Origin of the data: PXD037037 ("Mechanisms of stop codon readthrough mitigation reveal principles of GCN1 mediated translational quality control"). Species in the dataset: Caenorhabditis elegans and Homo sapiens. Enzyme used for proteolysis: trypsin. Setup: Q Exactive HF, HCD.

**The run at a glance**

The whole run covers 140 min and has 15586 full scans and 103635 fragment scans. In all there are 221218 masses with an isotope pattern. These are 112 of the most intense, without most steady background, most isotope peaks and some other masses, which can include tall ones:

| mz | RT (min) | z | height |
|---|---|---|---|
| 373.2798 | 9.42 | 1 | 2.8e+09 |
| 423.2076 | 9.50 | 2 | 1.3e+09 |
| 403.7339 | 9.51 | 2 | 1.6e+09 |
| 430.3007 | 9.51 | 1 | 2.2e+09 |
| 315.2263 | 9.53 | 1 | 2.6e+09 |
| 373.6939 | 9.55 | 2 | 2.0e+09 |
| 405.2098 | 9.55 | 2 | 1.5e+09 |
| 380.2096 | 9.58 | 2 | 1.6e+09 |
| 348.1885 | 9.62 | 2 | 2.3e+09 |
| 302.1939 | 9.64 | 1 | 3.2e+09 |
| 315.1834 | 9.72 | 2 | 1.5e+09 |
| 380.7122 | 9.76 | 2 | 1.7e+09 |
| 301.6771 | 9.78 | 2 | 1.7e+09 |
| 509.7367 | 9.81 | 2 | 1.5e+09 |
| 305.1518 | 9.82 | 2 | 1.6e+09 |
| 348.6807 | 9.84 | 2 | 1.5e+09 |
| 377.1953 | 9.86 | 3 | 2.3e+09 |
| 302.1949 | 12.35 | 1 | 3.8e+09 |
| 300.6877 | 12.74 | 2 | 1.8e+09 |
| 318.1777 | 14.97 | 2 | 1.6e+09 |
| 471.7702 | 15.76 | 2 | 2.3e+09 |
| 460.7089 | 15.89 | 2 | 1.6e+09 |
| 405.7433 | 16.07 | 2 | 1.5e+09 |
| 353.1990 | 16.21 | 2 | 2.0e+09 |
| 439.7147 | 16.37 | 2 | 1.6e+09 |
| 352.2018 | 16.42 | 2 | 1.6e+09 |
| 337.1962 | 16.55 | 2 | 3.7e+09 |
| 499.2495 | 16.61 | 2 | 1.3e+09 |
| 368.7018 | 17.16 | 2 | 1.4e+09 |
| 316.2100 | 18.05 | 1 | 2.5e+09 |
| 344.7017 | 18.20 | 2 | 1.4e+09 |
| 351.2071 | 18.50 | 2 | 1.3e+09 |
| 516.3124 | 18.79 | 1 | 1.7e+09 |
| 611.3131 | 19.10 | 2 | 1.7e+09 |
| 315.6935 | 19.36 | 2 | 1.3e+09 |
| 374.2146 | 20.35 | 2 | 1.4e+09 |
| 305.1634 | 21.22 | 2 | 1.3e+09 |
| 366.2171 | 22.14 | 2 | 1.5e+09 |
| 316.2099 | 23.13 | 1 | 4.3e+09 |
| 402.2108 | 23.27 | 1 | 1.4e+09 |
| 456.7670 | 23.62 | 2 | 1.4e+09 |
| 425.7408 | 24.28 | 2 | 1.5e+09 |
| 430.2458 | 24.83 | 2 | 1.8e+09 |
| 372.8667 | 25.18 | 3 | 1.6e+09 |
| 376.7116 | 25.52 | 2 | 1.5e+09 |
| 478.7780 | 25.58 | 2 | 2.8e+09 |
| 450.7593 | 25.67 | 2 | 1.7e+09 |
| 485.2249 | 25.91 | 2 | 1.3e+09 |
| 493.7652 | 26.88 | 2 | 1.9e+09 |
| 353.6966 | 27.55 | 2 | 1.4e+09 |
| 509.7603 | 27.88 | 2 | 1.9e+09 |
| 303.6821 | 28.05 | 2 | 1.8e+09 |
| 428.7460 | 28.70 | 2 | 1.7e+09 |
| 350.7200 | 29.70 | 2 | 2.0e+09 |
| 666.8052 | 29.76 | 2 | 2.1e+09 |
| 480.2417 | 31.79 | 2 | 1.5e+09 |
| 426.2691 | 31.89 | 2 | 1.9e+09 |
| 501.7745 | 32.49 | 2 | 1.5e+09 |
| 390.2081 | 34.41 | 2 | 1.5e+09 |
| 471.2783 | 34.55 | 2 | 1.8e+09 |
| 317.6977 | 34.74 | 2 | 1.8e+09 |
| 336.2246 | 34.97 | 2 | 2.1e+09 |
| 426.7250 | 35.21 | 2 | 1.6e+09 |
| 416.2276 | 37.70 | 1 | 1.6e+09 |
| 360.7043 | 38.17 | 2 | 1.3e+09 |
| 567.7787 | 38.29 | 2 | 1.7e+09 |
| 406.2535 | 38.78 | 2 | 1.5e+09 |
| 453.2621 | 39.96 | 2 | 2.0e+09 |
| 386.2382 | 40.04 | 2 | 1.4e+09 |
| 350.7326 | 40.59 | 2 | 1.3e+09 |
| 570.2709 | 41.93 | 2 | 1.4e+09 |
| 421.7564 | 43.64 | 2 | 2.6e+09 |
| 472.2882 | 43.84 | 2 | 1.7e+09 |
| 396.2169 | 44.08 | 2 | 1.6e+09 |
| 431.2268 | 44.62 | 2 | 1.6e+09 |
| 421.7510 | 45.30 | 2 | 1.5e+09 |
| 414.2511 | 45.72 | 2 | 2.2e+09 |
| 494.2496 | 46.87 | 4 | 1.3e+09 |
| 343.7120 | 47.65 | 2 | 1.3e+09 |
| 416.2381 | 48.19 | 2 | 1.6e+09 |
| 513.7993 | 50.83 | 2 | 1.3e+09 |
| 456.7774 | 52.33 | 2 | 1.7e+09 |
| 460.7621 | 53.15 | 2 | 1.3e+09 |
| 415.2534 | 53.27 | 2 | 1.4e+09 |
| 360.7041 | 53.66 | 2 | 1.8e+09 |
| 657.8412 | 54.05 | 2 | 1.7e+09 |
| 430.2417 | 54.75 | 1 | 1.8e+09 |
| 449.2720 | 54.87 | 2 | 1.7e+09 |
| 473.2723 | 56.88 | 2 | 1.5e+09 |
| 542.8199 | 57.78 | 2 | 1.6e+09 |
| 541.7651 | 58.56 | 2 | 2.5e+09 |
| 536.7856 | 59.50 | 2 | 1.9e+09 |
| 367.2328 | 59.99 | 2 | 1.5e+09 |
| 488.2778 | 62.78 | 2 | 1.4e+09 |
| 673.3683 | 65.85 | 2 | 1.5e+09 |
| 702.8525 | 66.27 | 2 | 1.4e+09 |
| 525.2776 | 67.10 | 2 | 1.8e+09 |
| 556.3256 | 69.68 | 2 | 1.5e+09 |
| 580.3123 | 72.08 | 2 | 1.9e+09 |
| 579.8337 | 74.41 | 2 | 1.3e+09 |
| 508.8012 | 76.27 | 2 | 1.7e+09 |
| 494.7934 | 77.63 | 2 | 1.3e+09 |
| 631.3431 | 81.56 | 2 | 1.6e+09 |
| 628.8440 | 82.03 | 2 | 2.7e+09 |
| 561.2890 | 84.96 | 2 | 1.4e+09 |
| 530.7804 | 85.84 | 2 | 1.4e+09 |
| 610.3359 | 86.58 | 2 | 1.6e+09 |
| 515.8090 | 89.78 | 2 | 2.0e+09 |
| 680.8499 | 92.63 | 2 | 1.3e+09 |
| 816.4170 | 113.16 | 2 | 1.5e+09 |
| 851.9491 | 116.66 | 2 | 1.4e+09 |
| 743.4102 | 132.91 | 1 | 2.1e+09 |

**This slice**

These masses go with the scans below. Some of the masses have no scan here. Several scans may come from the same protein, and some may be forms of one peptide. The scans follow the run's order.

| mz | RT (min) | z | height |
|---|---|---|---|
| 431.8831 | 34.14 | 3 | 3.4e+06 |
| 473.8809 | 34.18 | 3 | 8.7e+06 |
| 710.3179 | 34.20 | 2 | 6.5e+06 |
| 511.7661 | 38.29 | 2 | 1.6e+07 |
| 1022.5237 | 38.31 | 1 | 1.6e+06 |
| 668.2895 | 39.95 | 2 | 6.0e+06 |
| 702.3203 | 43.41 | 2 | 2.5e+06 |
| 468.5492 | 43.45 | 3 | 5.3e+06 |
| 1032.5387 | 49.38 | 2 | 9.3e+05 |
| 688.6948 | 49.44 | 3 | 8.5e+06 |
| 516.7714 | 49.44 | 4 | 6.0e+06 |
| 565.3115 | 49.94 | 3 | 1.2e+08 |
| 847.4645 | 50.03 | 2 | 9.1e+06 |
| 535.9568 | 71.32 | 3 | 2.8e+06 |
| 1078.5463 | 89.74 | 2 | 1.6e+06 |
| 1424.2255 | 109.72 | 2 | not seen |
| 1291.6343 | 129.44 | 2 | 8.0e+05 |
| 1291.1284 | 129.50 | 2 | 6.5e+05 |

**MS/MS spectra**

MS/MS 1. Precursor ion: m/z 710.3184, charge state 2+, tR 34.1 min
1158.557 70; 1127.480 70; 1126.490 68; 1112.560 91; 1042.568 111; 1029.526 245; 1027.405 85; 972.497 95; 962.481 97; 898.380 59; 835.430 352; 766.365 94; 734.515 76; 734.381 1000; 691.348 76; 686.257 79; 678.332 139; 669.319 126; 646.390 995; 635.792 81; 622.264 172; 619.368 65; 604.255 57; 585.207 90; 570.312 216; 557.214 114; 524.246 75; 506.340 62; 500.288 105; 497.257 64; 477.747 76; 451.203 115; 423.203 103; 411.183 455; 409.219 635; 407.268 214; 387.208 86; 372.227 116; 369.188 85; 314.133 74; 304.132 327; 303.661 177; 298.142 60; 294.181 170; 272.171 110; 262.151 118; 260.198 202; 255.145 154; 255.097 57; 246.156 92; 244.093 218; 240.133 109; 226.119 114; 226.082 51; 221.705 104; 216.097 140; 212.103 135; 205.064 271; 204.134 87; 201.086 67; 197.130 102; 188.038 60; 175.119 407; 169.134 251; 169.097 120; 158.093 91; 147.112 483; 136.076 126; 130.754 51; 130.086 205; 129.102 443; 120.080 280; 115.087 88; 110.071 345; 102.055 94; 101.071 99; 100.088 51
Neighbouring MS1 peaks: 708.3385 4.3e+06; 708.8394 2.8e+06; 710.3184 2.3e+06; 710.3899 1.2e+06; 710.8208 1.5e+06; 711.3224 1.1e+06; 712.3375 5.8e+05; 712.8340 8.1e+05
Candidate peptides:
1) NEM[Oxidation]GHTPLDYAR (firm, 99%)
From: Mitochondrial disaggregase (CLPB, Q9H078, Homo sapiens)
Annotation: 175.119 y1 | 246.156 y2 | 409.219 y3 | 524.246 y4 | 734.381 y6 | 835.430 y7 | 972.497 y8 | 244.093 b2 | 585.207 b5 | 686.257 b6 | 158.093 y1-NH3 | 477.747 y8-H2O^2 | 226.082 b2-H2O | 216.097 a2 | 557.214 a5 | 102.055 E immonium | 110.071 H immonium | 136.076 Y immonium

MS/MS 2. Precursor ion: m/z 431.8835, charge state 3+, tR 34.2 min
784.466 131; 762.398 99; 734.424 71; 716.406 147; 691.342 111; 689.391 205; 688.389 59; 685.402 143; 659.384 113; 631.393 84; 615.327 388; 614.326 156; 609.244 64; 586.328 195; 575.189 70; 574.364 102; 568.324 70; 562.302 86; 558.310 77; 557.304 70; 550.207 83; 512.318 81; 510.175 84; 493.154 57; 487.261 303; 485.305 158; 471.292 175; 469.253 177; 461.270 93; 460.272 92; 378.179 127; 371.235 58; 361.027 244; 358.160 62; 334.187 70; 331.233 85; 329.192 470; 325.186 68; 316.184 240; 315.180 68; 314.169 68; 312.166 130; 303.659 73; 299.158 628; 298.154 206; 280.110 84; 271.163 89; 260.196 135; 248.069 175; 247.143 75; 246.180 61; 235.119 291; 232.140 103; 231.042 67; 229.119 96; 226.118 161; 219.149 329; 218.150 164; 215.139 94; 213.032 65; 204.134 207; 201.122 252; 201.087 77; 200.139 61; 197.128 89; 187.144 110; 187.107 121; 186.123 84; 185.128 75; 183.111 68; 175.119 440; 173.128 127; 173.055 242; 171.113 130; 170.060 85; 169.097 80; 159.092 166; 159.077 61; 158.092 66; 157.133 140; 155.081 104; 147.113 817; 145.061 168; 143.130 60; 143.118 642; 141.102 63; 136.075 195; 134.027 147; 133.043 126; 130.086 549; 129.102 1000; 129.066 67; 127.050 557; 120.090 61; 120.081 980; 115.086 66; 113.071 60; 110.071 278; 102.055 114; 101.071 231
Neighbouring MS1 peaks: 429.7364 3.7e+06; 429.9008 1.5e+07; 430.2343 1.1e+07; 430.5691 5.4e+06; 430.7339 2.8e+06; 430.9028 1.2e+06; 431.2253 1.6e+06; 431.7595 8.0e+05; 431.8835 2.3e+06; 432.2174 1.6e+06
Candidate peptides:
1) N[Deamidated]C[Carbamidomethyl]PHVVVGTPGR (firm, 98%)
From: ATP-dependent RNA helicase DDX39A (DDX39A, O00148, Homo sapiens)
Annotation: 175.119 y1 | 232.140 y2 | 329.192 y3 | 487.261 y5 | 586.328 y6 | 685.402 y7 | 784.466 y8 | 461.270 y9^2 | 510.175 b4 | 609.244 b5 | 158.092 y1-NH3 | 312.166 y3-NH3 | 469.253 y5-H2O | 568.324 y6-H2O | 493.154 b4-NH3 | 248.069 a2 | 110.071 H immonium | 133.043 C(cam) immonium

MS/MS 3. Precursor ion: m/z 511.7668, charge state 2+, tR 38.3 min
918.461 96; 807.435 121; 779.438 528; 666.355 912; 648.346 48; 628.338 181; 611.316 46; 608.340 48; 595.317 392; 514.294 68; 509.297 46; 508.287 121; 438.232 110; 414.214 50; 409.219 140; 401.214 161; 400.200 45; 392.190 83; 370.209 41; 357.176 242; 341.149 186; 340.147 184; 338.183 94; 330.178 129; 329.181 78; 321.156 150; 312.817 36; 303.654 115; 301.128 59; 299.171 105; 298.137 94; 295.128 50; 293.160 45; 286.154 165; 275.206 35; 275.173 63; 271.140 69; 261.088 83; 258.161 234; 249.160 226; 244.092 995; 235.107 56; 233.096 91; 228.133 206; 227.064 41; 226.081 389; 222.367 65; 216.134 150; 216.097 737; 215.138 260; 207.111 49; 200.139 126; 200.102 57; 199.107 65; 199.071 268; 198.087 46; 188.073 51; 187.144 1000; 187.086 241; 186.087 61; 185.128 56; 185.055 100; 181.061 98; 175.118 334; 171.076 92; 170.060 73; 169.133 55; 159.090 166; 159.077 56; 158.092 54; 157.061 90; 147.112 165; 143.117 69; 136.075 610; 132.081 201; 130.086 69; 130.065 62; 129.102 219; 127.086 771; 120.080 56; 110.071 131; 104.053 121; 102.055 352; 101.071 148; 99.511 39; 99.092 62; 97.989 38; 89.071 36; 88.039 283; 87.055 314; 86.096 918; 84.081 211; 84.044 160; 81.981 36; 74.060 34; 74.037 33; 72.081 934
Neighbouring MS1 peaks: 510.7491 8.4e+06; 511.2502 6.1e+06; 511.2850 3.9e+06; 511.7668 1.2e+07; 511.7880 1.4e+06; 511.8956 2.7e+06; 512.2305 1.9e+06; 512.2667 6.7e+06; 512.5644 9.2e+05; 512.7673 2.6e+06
Candidate peptides:
1) NEIASVAYR (firm, 99%)
From: Eukaryotic translation initiation factor 3 subunit D (EIF3D, O15371, Homo sapiens)
Annotation: 175.118 y1 | 338.183 y2 | 409.219 y3 | 508.287 y4 | 595.317 y5 | 666.355 y6 | 779.438 y7 | 244.092 b2 | 357.176 b3 | 158.092 y1-NH3 | 321.156 y2-NH3 | 392.190 y3-NH3 | 648.346 y6-H2O | 226.081 b2-H2O | 227.064 b2-NH3 | 340.147 b3-NH3 | 87.055 a1 | 216.097 a2 | 329.181 a3 | 159.077 int(AS) | 185.128 int(IA) | 207.111 int(AY-CO) | 235.107 int(AY) | 72.081 V immonium | 84.044 E-H2O immonium | 86.096 L/I immonium | 102.055 E immonium | 136.075 Y immonium

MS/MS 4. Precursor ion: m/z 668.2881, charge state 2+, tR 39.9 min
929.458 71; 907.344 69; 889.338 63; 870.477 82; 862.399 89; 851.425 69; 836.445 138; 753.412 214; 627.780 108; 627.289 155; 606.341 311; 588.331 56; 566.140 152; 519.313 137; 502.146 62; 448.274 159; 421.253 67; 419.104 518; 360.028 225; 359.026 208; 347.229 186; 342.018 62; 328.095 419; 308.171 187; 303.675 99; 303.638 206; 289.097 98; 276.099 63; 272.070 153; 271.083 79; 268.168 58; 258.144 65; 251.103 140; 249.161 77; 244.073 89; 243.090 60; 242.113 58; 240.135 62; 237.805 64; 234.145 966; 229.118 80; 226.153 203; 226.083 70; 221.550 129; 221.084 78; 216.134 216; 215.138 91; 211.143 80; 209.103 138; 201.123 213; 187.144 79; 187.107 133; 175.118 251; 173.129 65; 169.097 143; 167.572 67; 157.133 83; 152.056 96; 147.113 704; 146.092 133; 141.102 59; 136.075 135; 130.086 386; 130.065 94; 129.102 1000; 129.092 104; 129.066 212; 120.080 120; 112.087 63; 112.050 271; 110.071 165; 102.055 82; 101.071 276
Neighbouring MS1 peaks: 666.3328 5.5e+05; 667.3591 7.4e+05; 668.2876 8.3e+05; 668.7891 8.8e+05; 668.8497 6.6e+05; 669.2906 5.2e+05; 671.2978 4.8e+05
Candidate peptides:
1) QC[Carbamidomethyl]M[Oxidation]M[Oxidation]FSATLSK (firm, 99%)
From: ATP-dependent RNA helicase DDX39A (DDX39A, O00148, Homo sapiens)
Annotation: 147.113 y1 | 234.145 y2 | 347.229 y3 | 448.274 y4 | 519.313 y5 | 606.341 y6 | 303.675 y6^2 | 753.412 y7 | 289.097 b2 | 129.102 y1-H2O | 130.086 y1-NH3 | 216.134 y2-H2O | 588.331 y6-H2O | 836.445 y8-CH4SO | 271.083 b2-H2O | 272.070 b2-NH3 | 419.104 b3-NH3 | 566.140 b4-NH3 | 101.071 a1 | 120.080 F immonium

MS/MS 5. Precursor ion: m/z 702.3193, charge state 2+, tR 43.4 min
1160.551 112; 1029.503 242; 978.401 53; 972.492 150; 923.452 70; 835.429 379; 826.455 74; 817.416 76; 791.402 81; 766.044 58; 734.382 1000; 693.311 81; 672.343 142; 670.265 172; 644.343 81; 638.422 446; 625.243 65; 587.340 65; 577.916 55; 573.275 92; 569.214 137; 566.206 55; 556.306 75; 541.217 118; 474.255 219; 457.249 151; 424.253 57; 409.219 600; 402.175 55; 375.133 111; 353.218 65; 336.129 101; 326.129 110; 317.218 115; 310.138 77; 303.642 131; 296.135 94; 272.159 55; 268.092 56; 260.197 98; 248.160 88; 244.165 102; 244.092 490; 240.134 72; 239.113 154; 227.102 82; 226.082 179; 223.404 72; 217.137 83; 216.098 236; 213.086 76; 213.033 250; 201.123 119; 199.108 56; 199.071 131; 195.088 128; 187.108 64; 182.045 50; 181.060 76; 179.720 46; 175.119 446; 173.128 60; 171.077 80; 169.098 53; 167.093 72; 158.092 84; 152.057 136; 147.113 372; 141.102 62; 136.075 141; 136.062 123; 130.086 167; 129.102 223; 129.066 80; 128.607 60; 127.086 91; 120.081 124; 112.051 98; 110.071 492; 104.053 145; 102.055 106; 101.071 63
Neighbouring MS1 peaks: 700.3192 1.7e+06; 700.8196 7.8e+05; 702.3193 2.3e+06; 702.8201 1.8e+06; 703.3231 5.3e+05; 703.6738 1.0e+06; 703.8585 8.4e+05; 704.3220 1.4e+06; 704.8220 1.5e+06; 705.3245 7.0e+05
Compared with scan 1, the neutral mass is about 16.00 Da lighter. Recurring here: scan 1's b2, y1, y3, y6, y7 and y8. Moved by the same mass: that scan's b5 to 569.214, b6 to 670.265.
Candidate peptides:
1) NEMGHTPLDYAR (firm, 99%)
From: Mitochondrial disaggregase (CLPB, Q9H078, Homo sapiens)
Annotation: 175.119 y1 | 409.219 y3 | 734.382 y6 | 835.429 y7 | 972.492 y8 | 1029.503 y9 | 1160.551 y10 | 244.092 b2 | 375.133 b3 | 569.214 b5 | 670.265 b6 | 158.092 y1-NH3 | 817.416 y7-H2O | 226.082 b2-H2O | 978.401 b9-NH3 | 216.098 a2 | 541.217 a5 | 693.311 precursor-H2O^2 | 167.093 int(GH-CO) | 195.088 int(GH) | 199.108 int(TP) | 239.113 int(HT) | 296.135 int(GHT) | 326.129 int(MGH) | 102.055 E immonium | 104.053 M immonium | 110.071 H immonium | 136.075 Y immonium

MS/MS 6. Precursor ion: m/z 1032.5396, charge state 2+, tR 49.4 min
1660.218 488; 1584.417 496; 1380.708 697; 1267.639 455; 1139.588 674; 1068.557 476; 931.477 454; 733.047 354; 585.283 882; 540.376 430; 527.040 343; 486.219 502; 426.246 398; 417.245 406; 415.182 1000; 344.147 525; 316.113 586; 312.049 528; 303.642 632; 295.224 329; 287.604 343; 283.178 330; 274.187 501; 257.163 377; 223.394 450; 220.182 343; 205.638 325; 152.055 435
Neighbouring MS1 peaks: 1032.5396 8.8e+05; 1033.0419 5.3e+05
Candidate peptides:
1) VDEAVAVLQAHQAK[Carboxymethyl]EAAQK (fair, 70%)
From: Polyadenylate-binding protein 1 (PABPC1, P11940, Homo sapiens), if the peptide is right
Annotation: 417.245 y4 | 931.477 y8 | 1068.557 y9 | 1139.588 y10 | 1267.639 y11 | 1380.708 y12 | 344.147 b3 | 415.182 b4 | 585.283 b6 | 257.163 y2-H2O | 316.113 int(DEA)

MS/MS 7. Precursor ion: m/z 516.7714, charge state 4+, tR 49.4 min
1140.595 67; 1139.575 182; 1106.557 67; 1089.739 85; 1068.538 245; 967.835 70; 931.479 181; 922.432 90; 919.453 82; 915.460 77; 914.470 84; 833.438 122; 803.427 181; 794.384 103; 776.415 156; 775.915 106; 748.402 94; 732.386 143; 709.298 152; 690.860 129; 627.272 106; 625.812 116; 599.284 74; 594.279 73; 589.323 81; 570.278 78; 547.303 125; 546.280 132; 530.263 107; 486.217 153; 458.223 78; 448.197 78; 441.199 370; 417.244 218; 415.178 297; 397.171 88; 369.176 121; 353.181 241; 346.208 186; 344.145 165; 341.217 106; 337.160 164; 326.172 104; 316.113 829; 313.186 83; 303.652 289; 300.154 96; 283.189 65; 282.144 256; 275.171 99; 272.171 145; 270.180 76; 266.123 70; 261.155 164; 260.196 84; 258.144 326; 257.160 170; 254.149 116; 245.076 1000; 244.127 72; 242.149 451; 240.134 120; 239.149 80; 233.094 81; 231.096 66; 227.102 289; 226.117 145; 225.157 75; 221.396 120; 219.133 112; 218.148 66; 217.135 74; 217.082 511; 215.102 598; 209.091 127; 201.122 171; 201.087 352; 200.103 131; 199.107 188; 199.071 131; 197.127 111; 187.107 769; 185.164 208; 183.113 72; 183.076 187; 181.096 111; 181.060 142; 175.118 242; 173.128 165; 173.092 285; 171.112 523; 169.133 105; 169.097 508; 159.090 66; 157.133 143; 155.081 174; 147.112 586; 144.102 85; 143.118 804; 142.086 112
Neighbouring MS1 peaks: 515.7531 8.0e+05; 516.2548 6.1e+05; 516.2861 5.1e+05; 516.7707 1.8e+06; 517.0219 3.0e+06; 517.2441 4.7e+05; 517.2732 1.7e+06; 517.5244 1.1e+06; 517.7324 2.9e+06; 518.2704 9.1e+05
Candidate peptides:
1) VDEAVAVLQAHQAK[Carboxymethyl]EAAQK (fair, 75%)
From: Polyadenylate-binding protein 1 (PABPC1, P11940, Homo sapiens), if the peptide is right
Annotation: 147.112 y1 | 275.171 y2 | 346.208 y3 | 417.244 y4 | 732.386 y6 | 803.427 y7 | 931.479 y8 | 1068.538 y9 | 1139.575 y10 | 690.860 y12^2 | 775.915 y14^2 | 215.102 b2 | 344.145 b3 | 415.178 b4 | 257.160 y2-H2O | 258.144 y2-NH3 | 625.812 y11-NH3^2 | 397.171 b4-H2O | 187.107 a2 | 242.149 int(AVA) | 270.180 int(VAV) | 282.144 int(EAV-H2O) | 300.154 int(EAV) | 313.186 int(LQA) | 316.113 int(DEA) | 337.160 int(QAH) | 341.217 int(VLQ) | 458.223 int(AK[Carboxymethyl]EA) | 776.415 y14^2+i

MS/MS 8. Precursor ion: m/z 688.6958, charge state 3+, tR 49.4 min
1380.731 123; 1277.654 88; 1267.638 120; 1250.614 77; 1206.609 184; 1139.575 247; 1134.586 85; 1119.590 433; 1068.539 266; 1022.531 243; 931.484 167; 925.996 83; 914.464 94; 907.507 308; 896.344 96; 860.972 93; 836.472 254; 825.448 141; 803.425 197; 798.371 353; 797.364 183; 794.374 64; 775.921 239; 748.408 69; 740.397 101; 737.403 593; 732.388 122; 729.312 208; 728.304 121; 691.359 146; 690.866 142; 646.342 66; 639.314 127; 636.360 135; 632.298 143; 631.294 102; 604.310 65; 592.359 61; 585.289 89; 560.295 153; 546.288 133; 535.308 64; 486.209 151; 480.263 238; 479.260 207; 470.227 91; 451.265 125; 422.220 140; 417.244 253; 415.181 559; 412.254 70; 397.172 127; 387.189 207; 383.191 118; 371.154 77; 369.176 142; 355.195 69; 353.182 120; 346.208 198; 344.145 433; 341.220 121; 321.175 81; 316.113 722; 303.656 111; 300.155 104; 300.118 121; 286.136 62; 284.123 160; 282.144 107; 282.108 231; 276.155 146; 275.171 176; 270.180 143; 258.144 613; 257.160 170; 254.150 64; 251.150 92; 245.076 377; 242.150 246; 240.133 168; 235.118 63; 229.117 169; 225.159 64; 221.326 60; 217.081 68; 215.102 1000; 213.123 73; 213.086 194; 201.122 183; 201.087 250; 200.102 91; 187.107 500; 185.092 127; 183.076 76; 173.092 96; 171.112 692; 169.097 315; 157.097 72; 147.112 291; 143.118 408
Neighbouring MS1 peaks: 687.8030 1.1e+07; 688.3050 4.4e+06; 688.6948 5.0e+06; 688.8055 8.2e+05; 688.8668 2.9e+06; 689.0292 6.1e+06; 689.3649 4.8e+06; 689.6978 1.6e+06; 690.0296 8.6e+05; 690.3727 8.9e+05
Candidate peptides:
1) VDEAVAVLQAHQAK[Carboxymethyl]EAAQK (fair, 75%)
From: Polyadenylate-binding protein 1 (PABPC1, P11940, Homo sapiens), if the peptide is right
Annotation: 147.112 y1 | 275.171 y2 | 346.208 y3 | 417.244 y4 | 546.288 y5 | 732.388 y6 | 803.425 y7 | 931.484 y8 | 1068.539 y9 | 1139.575 y10 | 1267.638 y11 | 1380.731 y12 | 690.866 y12^2 | 740.397 y13^2 | 775.921 y14^2 | 825.448 y15^2 | 860.972 y16^2 | 215.102 b2 | 344.145 b3 | 415.181 b4 | 585.289 b6 | 257.160 y2-H2O | 258.144 y2-NH3 | 914.464 y8-NH3 | 1250.614 y11-NH3 | 397.172 b4-H2O | 187.107 a2 | 387.189 a4 | 242.150 int(AVA) | 270.180 int(VAV) | 282.144 int(EAV-H2O) | 300.155 int(EAV) | 316.113 int(DEA) | 341.220 int(VLQ) | 412.254 int(AVLQ)

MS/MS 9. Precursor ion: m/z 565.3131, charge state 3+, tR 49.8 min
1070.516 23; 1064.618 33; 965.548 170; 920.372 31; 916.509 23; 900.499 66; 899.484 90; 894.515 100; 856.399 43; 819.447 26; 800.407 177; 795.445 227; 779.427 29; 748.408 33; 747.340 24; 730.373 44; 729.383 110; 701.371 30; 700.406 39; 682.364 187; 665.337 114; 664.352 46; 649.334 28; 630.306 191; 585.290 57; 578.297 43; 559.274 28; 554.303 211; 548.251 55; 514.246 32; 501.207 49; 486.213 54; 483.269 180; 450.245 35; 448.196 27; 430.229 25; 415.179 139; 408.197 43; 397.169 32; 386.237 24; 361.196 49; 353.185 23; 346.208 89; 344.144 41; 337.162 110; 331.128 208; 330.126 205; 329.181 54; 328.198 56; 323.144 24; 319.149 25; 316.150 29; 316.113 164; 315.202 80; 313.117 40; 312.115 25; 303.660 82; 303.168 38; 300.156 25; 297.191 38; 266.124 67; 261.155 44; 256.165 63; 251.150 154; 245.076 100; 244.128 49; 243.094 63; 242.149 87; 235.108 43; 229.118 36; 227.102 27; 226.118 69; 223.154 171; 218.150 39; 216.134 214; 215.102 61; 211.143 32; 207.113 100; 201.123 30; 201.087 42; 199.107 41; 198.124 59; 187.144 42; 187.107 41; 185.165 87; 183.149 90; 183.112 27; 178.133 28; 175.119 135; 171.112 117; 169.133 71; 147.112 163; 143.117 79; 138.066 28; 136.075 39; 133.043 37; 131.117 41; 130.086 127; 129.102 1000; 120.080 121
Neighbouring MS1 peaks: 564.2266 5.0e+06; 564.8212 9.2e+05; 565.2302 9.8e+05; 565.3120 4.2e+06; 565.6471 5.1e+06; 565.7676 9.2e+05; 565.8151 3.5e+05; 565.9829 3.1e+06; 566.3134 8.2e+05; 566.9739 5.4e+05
Candidate peptides:
1) SKVDEAVAVLQAHQAK (firm, 99%)
From: Polyadenylate-binding protein 1 (PABPC1, P11940, Homo sapiens) (or a close relative)
Annotation: 147.112 y1 | 218.150 y2 | 346.208 y3 | 483.269 y4 | 554.303 y5 | 682.364 y6 | 795.445 y7 | 894.515 y8 | 965.548 y9 | 1064.618 y10 | 216.134 b2 | 315.202 b3 | 430.229 b4 | 559.274 b5 | 630.306 b6 | 729.383 b7 | 800.407 b8 | 899.484 b9 | 450.245 b9^2 | 129.102 y1-H2O | 130.086 y1-NH3 | 201.123 y2-NH3 | 328.198 y3-H2O | 329.181 y3-NH3 | 665.337 y6-NH3 | 198.124 b2-H2O | 199.107 b2-NH3 | 297.191 b3-H2O | 730.373 b14-NH3^2 | 242.149 int(AVA) | 300.156 int(EAV) | 316.113 int(DEA) | 337.162 int(QAH) | 344.144 int(VDE) | 408.197 int(AHQA) | 415.179 int(VDEA)

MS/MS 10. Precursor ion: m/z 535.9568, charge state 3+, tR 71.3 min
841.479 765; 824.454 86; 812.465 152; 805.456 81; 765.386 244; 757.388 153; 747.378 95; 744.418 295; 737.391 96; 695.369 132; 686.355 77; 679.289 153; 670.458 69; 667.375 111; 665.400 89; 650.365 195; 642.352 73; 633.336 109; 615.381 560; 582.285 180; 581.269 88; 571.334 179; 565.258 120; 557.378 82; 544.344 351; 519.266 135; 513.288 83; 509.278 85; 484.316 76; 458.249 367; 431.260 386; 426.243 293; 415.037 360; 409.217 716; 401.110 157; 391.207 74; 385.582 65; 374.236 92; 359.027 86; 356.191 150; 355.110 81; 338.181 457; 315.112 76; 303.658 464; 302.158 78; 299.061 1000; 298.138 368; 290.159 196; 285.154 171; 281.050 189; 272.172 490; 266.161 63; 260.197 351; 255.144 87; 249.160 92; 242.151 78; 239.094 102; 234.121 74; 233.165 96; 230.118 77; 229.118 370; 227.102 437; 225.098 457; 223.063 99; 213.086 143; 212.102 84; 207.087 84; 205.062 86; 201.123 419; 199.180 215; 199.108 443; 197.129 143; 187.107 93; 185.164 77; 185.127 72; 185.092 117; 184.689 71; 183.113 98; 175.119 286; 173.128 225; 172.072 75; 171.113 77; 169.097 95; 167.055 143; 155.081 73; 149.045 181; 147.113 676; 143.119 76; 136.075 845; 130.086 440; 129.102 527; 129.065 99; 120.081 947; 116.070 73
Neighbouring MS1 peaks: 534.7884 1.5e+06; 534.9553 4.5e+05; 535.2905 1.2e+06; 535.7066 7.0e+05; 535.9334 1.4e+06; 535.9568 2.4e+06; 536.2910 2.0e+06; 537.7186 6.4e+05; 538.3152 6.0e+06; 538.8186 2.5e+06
Candidate peptides:
1) HSIAQLDPEALGNIK (firm, 99%)
From: Borealin (CDCA8, Q53HL2, Homo sapiens)
Annotation: 147.113 y1 | 260.197 y2 | 374.236 y3 | 431.260 y4 | 544.344 y5 | 615.381 y6 | 744.418 y7 | 841.479 y8 | 225.098 b2 | 338.181 b3 | 409.217 b4 | 650.365 b6 | 765.386 b7 | 129.102 y1-H2O | 130.086 y1-NH3 | 824.454 y8-NH3 | 207.087 b2-H2O | 391.207 b4-H2O | 519.266 b5-H2O | 633.336 b6-NH3 | 747.378 b7-H2O | 737.391 a7 | 242.151 int(ALG) | 285.154 int(LGN) | 298.138 int(PEA) | 356.191 int(ALGN) | 582.285 int(PEALGN)

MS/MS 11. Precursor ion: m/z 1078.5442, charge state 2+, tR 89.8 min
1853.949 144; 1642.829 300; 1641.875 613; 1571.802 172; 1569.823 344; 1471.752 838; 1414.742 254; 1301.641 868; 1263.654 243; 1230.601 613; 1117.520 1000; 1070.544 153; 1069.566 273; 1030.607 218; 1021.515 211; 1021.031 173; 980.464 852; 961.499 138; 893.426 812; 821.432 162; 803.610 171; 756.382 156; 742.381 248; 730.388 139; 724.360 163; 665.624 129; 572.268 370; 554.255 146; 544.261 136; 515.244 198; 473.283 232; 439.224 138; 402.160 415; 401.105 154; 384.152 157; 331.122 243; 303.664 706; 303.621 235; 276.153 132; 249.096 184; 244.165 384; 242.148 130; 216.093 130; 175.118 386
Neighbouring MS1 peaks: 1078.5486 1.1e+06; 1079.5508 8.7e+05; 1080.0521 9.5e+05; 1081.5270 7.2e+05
Candidate peptides:
1) DSGAALGLGIALHSPC[Carbamidomethyl]YAQVR (firm, 99%)
From: Glucose-6-phosphatase 3 (G6PC3, Q9BUM1, Homo sapiens)
Annotation: 175.118 y1 | 473.283 y4 | 893.426 y7 | 980.464 y8 | 1117.520 y9 | 1230.601 y10 | 1301.641 y11 | 1414.742 y12 | 1471.752 y13 | 1641.875 y15 | 821.432 y15^2 | 1021.031 y20^2 | 331.122 b4 | 402.160 b5 | 515.244 b6 | 572.268 b7 | 742.381 b9 | 1263.654 b14 | 384.152 b5-H2O | 554.255 b7-H2O | 724.360 b9-H2O | 242.148 int(ALG)

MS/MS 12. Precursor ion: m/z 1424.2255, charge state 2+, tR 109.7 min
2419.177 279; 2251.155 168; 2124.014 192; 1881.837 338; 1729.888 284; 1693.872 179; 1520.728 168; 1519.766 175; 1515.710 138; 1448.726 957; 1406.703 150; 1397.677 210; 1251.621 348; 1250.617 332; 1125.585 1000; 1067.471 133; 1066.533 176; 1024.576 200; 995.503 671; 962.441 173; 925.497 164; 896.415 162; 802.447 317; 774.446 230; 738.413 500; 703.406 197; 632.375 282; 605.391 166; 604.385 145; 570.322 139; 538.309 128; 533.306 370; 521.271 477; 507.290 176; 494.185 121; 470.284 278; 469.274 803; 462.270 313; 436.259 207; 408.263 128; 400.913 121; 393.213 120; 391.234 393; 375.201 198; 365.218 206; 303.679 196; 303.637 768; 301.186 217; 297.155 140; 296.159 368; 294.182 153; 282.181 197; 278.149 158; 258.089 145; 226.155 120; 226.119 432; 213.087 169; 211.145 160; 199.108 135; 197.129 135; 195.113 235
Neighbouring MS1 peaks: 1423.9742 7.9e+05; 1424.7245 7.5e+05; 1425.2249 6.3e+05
Candidate peptides: unidentified

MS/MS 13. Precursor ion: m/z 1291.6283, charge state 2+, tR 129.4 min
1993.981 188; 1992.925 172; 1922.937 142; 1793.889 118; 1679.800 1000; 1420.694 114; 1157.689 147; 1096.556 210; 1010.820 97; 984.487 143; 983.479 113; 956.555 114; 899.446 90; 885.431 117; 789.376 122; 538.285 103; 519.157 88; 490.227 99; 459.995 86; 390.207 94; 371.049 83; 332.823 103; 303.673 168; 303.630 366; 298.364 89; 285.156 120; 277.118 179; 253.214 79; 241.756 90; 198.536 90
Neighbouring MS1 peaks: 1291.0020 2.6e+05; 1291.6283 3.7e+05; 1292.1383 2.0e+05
Candidate peptides: no peptide assigned

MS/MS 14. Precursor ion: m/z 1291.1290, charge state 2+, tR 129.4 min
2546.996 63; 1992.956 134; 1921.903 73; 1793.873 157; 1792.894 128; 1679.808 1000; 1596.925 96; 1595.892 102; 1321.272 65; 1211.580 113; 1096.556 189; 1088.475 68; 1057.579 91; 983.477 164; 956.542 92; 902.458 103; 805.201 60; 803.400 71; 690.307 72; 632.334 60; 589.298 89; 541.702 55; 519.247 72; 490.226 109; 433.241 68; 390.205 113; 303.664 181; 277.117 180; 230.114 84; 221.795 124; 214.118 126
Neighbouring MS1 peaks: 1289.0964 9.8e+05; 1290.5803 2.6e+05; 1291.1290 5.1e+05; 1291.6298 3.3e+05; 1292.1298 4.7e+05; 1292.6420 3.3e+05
Candidate peptides:
1) FEVNVAELPEEIDISTYIEQSR (firm, 99%)
From: ATP-dependent RNA helicase DDX39A (DDX39A, O00148, Homo sapiens)
Annotation: 390.205 y3 | 519.247 y4 | 632.334 y5 | 983.477 y8 | 1096.556 y9 | 1211.580 y10 | 1679.808 y14 | 1792.894 y15 | 1921.903 y16 | 1992.956 y17 | 277.117 b2 | 490.226 b4 | 589.298 b5 | 902.458 b8 | 214.118 int(VN)

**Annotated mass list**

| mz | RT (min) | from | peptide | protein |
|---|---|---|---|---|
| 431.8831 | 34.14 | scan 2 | N[Deamidated]C[Carbamidomethyl]PHVVVGTPGR | DDX39A |
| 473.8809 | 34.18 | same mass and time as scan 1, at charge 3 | NEM[Oxidation]GHTPLDYAR | CLPB |
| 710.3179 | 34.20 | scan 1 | NEM[Oxidation]GHTPLDYAR | CLPB |
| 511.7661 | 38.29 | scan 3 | NEIASVAYR | EIF3D |
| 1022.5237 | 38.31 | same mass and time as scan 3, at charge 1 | NEIASVAYR | EIF3D |
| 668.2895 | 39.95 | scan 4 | QC[Carbamidomethyl]M[Oxidation]M[Oxidation]FSATLSK | DDX39A |
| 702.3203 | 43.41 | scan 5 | NEMGHTPLDYAR | CLPB |
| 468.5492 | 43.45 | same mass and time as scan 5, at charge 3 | NEMGHTPLDYAR | CLPB |
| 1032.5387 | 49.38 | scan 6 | VDEAVAVLQAHQAK[Carboxymethyl]EAAQK (uncertain) | PABPC1, if the peptide is right |
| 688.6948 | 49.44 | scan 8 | VDEAVAVLQAHQAK[Carboxymethyl]EAAQK (uncertain) | PABPC1, if the peptide is right |
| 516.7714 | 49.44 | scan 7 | VDEAVAVLQAHQAK[Carboxymethyl]EAAQK (uncertain) | PABPC1, if the peptide is right |
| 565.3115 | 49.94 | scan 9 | SKVDEAVAVLQAHQAK | PABPC1 (or a close relative) |
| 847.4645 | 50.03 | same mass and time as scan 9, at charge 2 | SKVDEAVAVLQAHQAK | PABPC1 (or a close relative) |
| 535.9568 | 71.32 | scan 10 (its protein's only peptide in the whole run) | HSIAQLDPEALGNIK | CDCA8 (rests on one peptide) |
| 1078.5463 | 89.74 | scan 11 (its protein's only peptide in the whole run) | DSGAALGLGIALHSPC[Carbamidomethyl]YAQVR | G6PC3 (rests on one peptide) |
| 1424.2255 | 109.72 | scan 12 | no label | - |
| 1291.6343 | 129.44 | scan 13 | no label | - |
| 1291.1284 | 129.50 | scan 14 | FEVNVAELPEEIDISTYIEQSR | DDX39A |

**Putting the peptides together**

- Scans 2, 4 and 14: 3 peptides of ATP-dependent RNA helicase DDX39A (DDX39A, O00148, Homo sapiens). These scans cover residues 163-174, 222-232 and 406-427 of its 427 residues.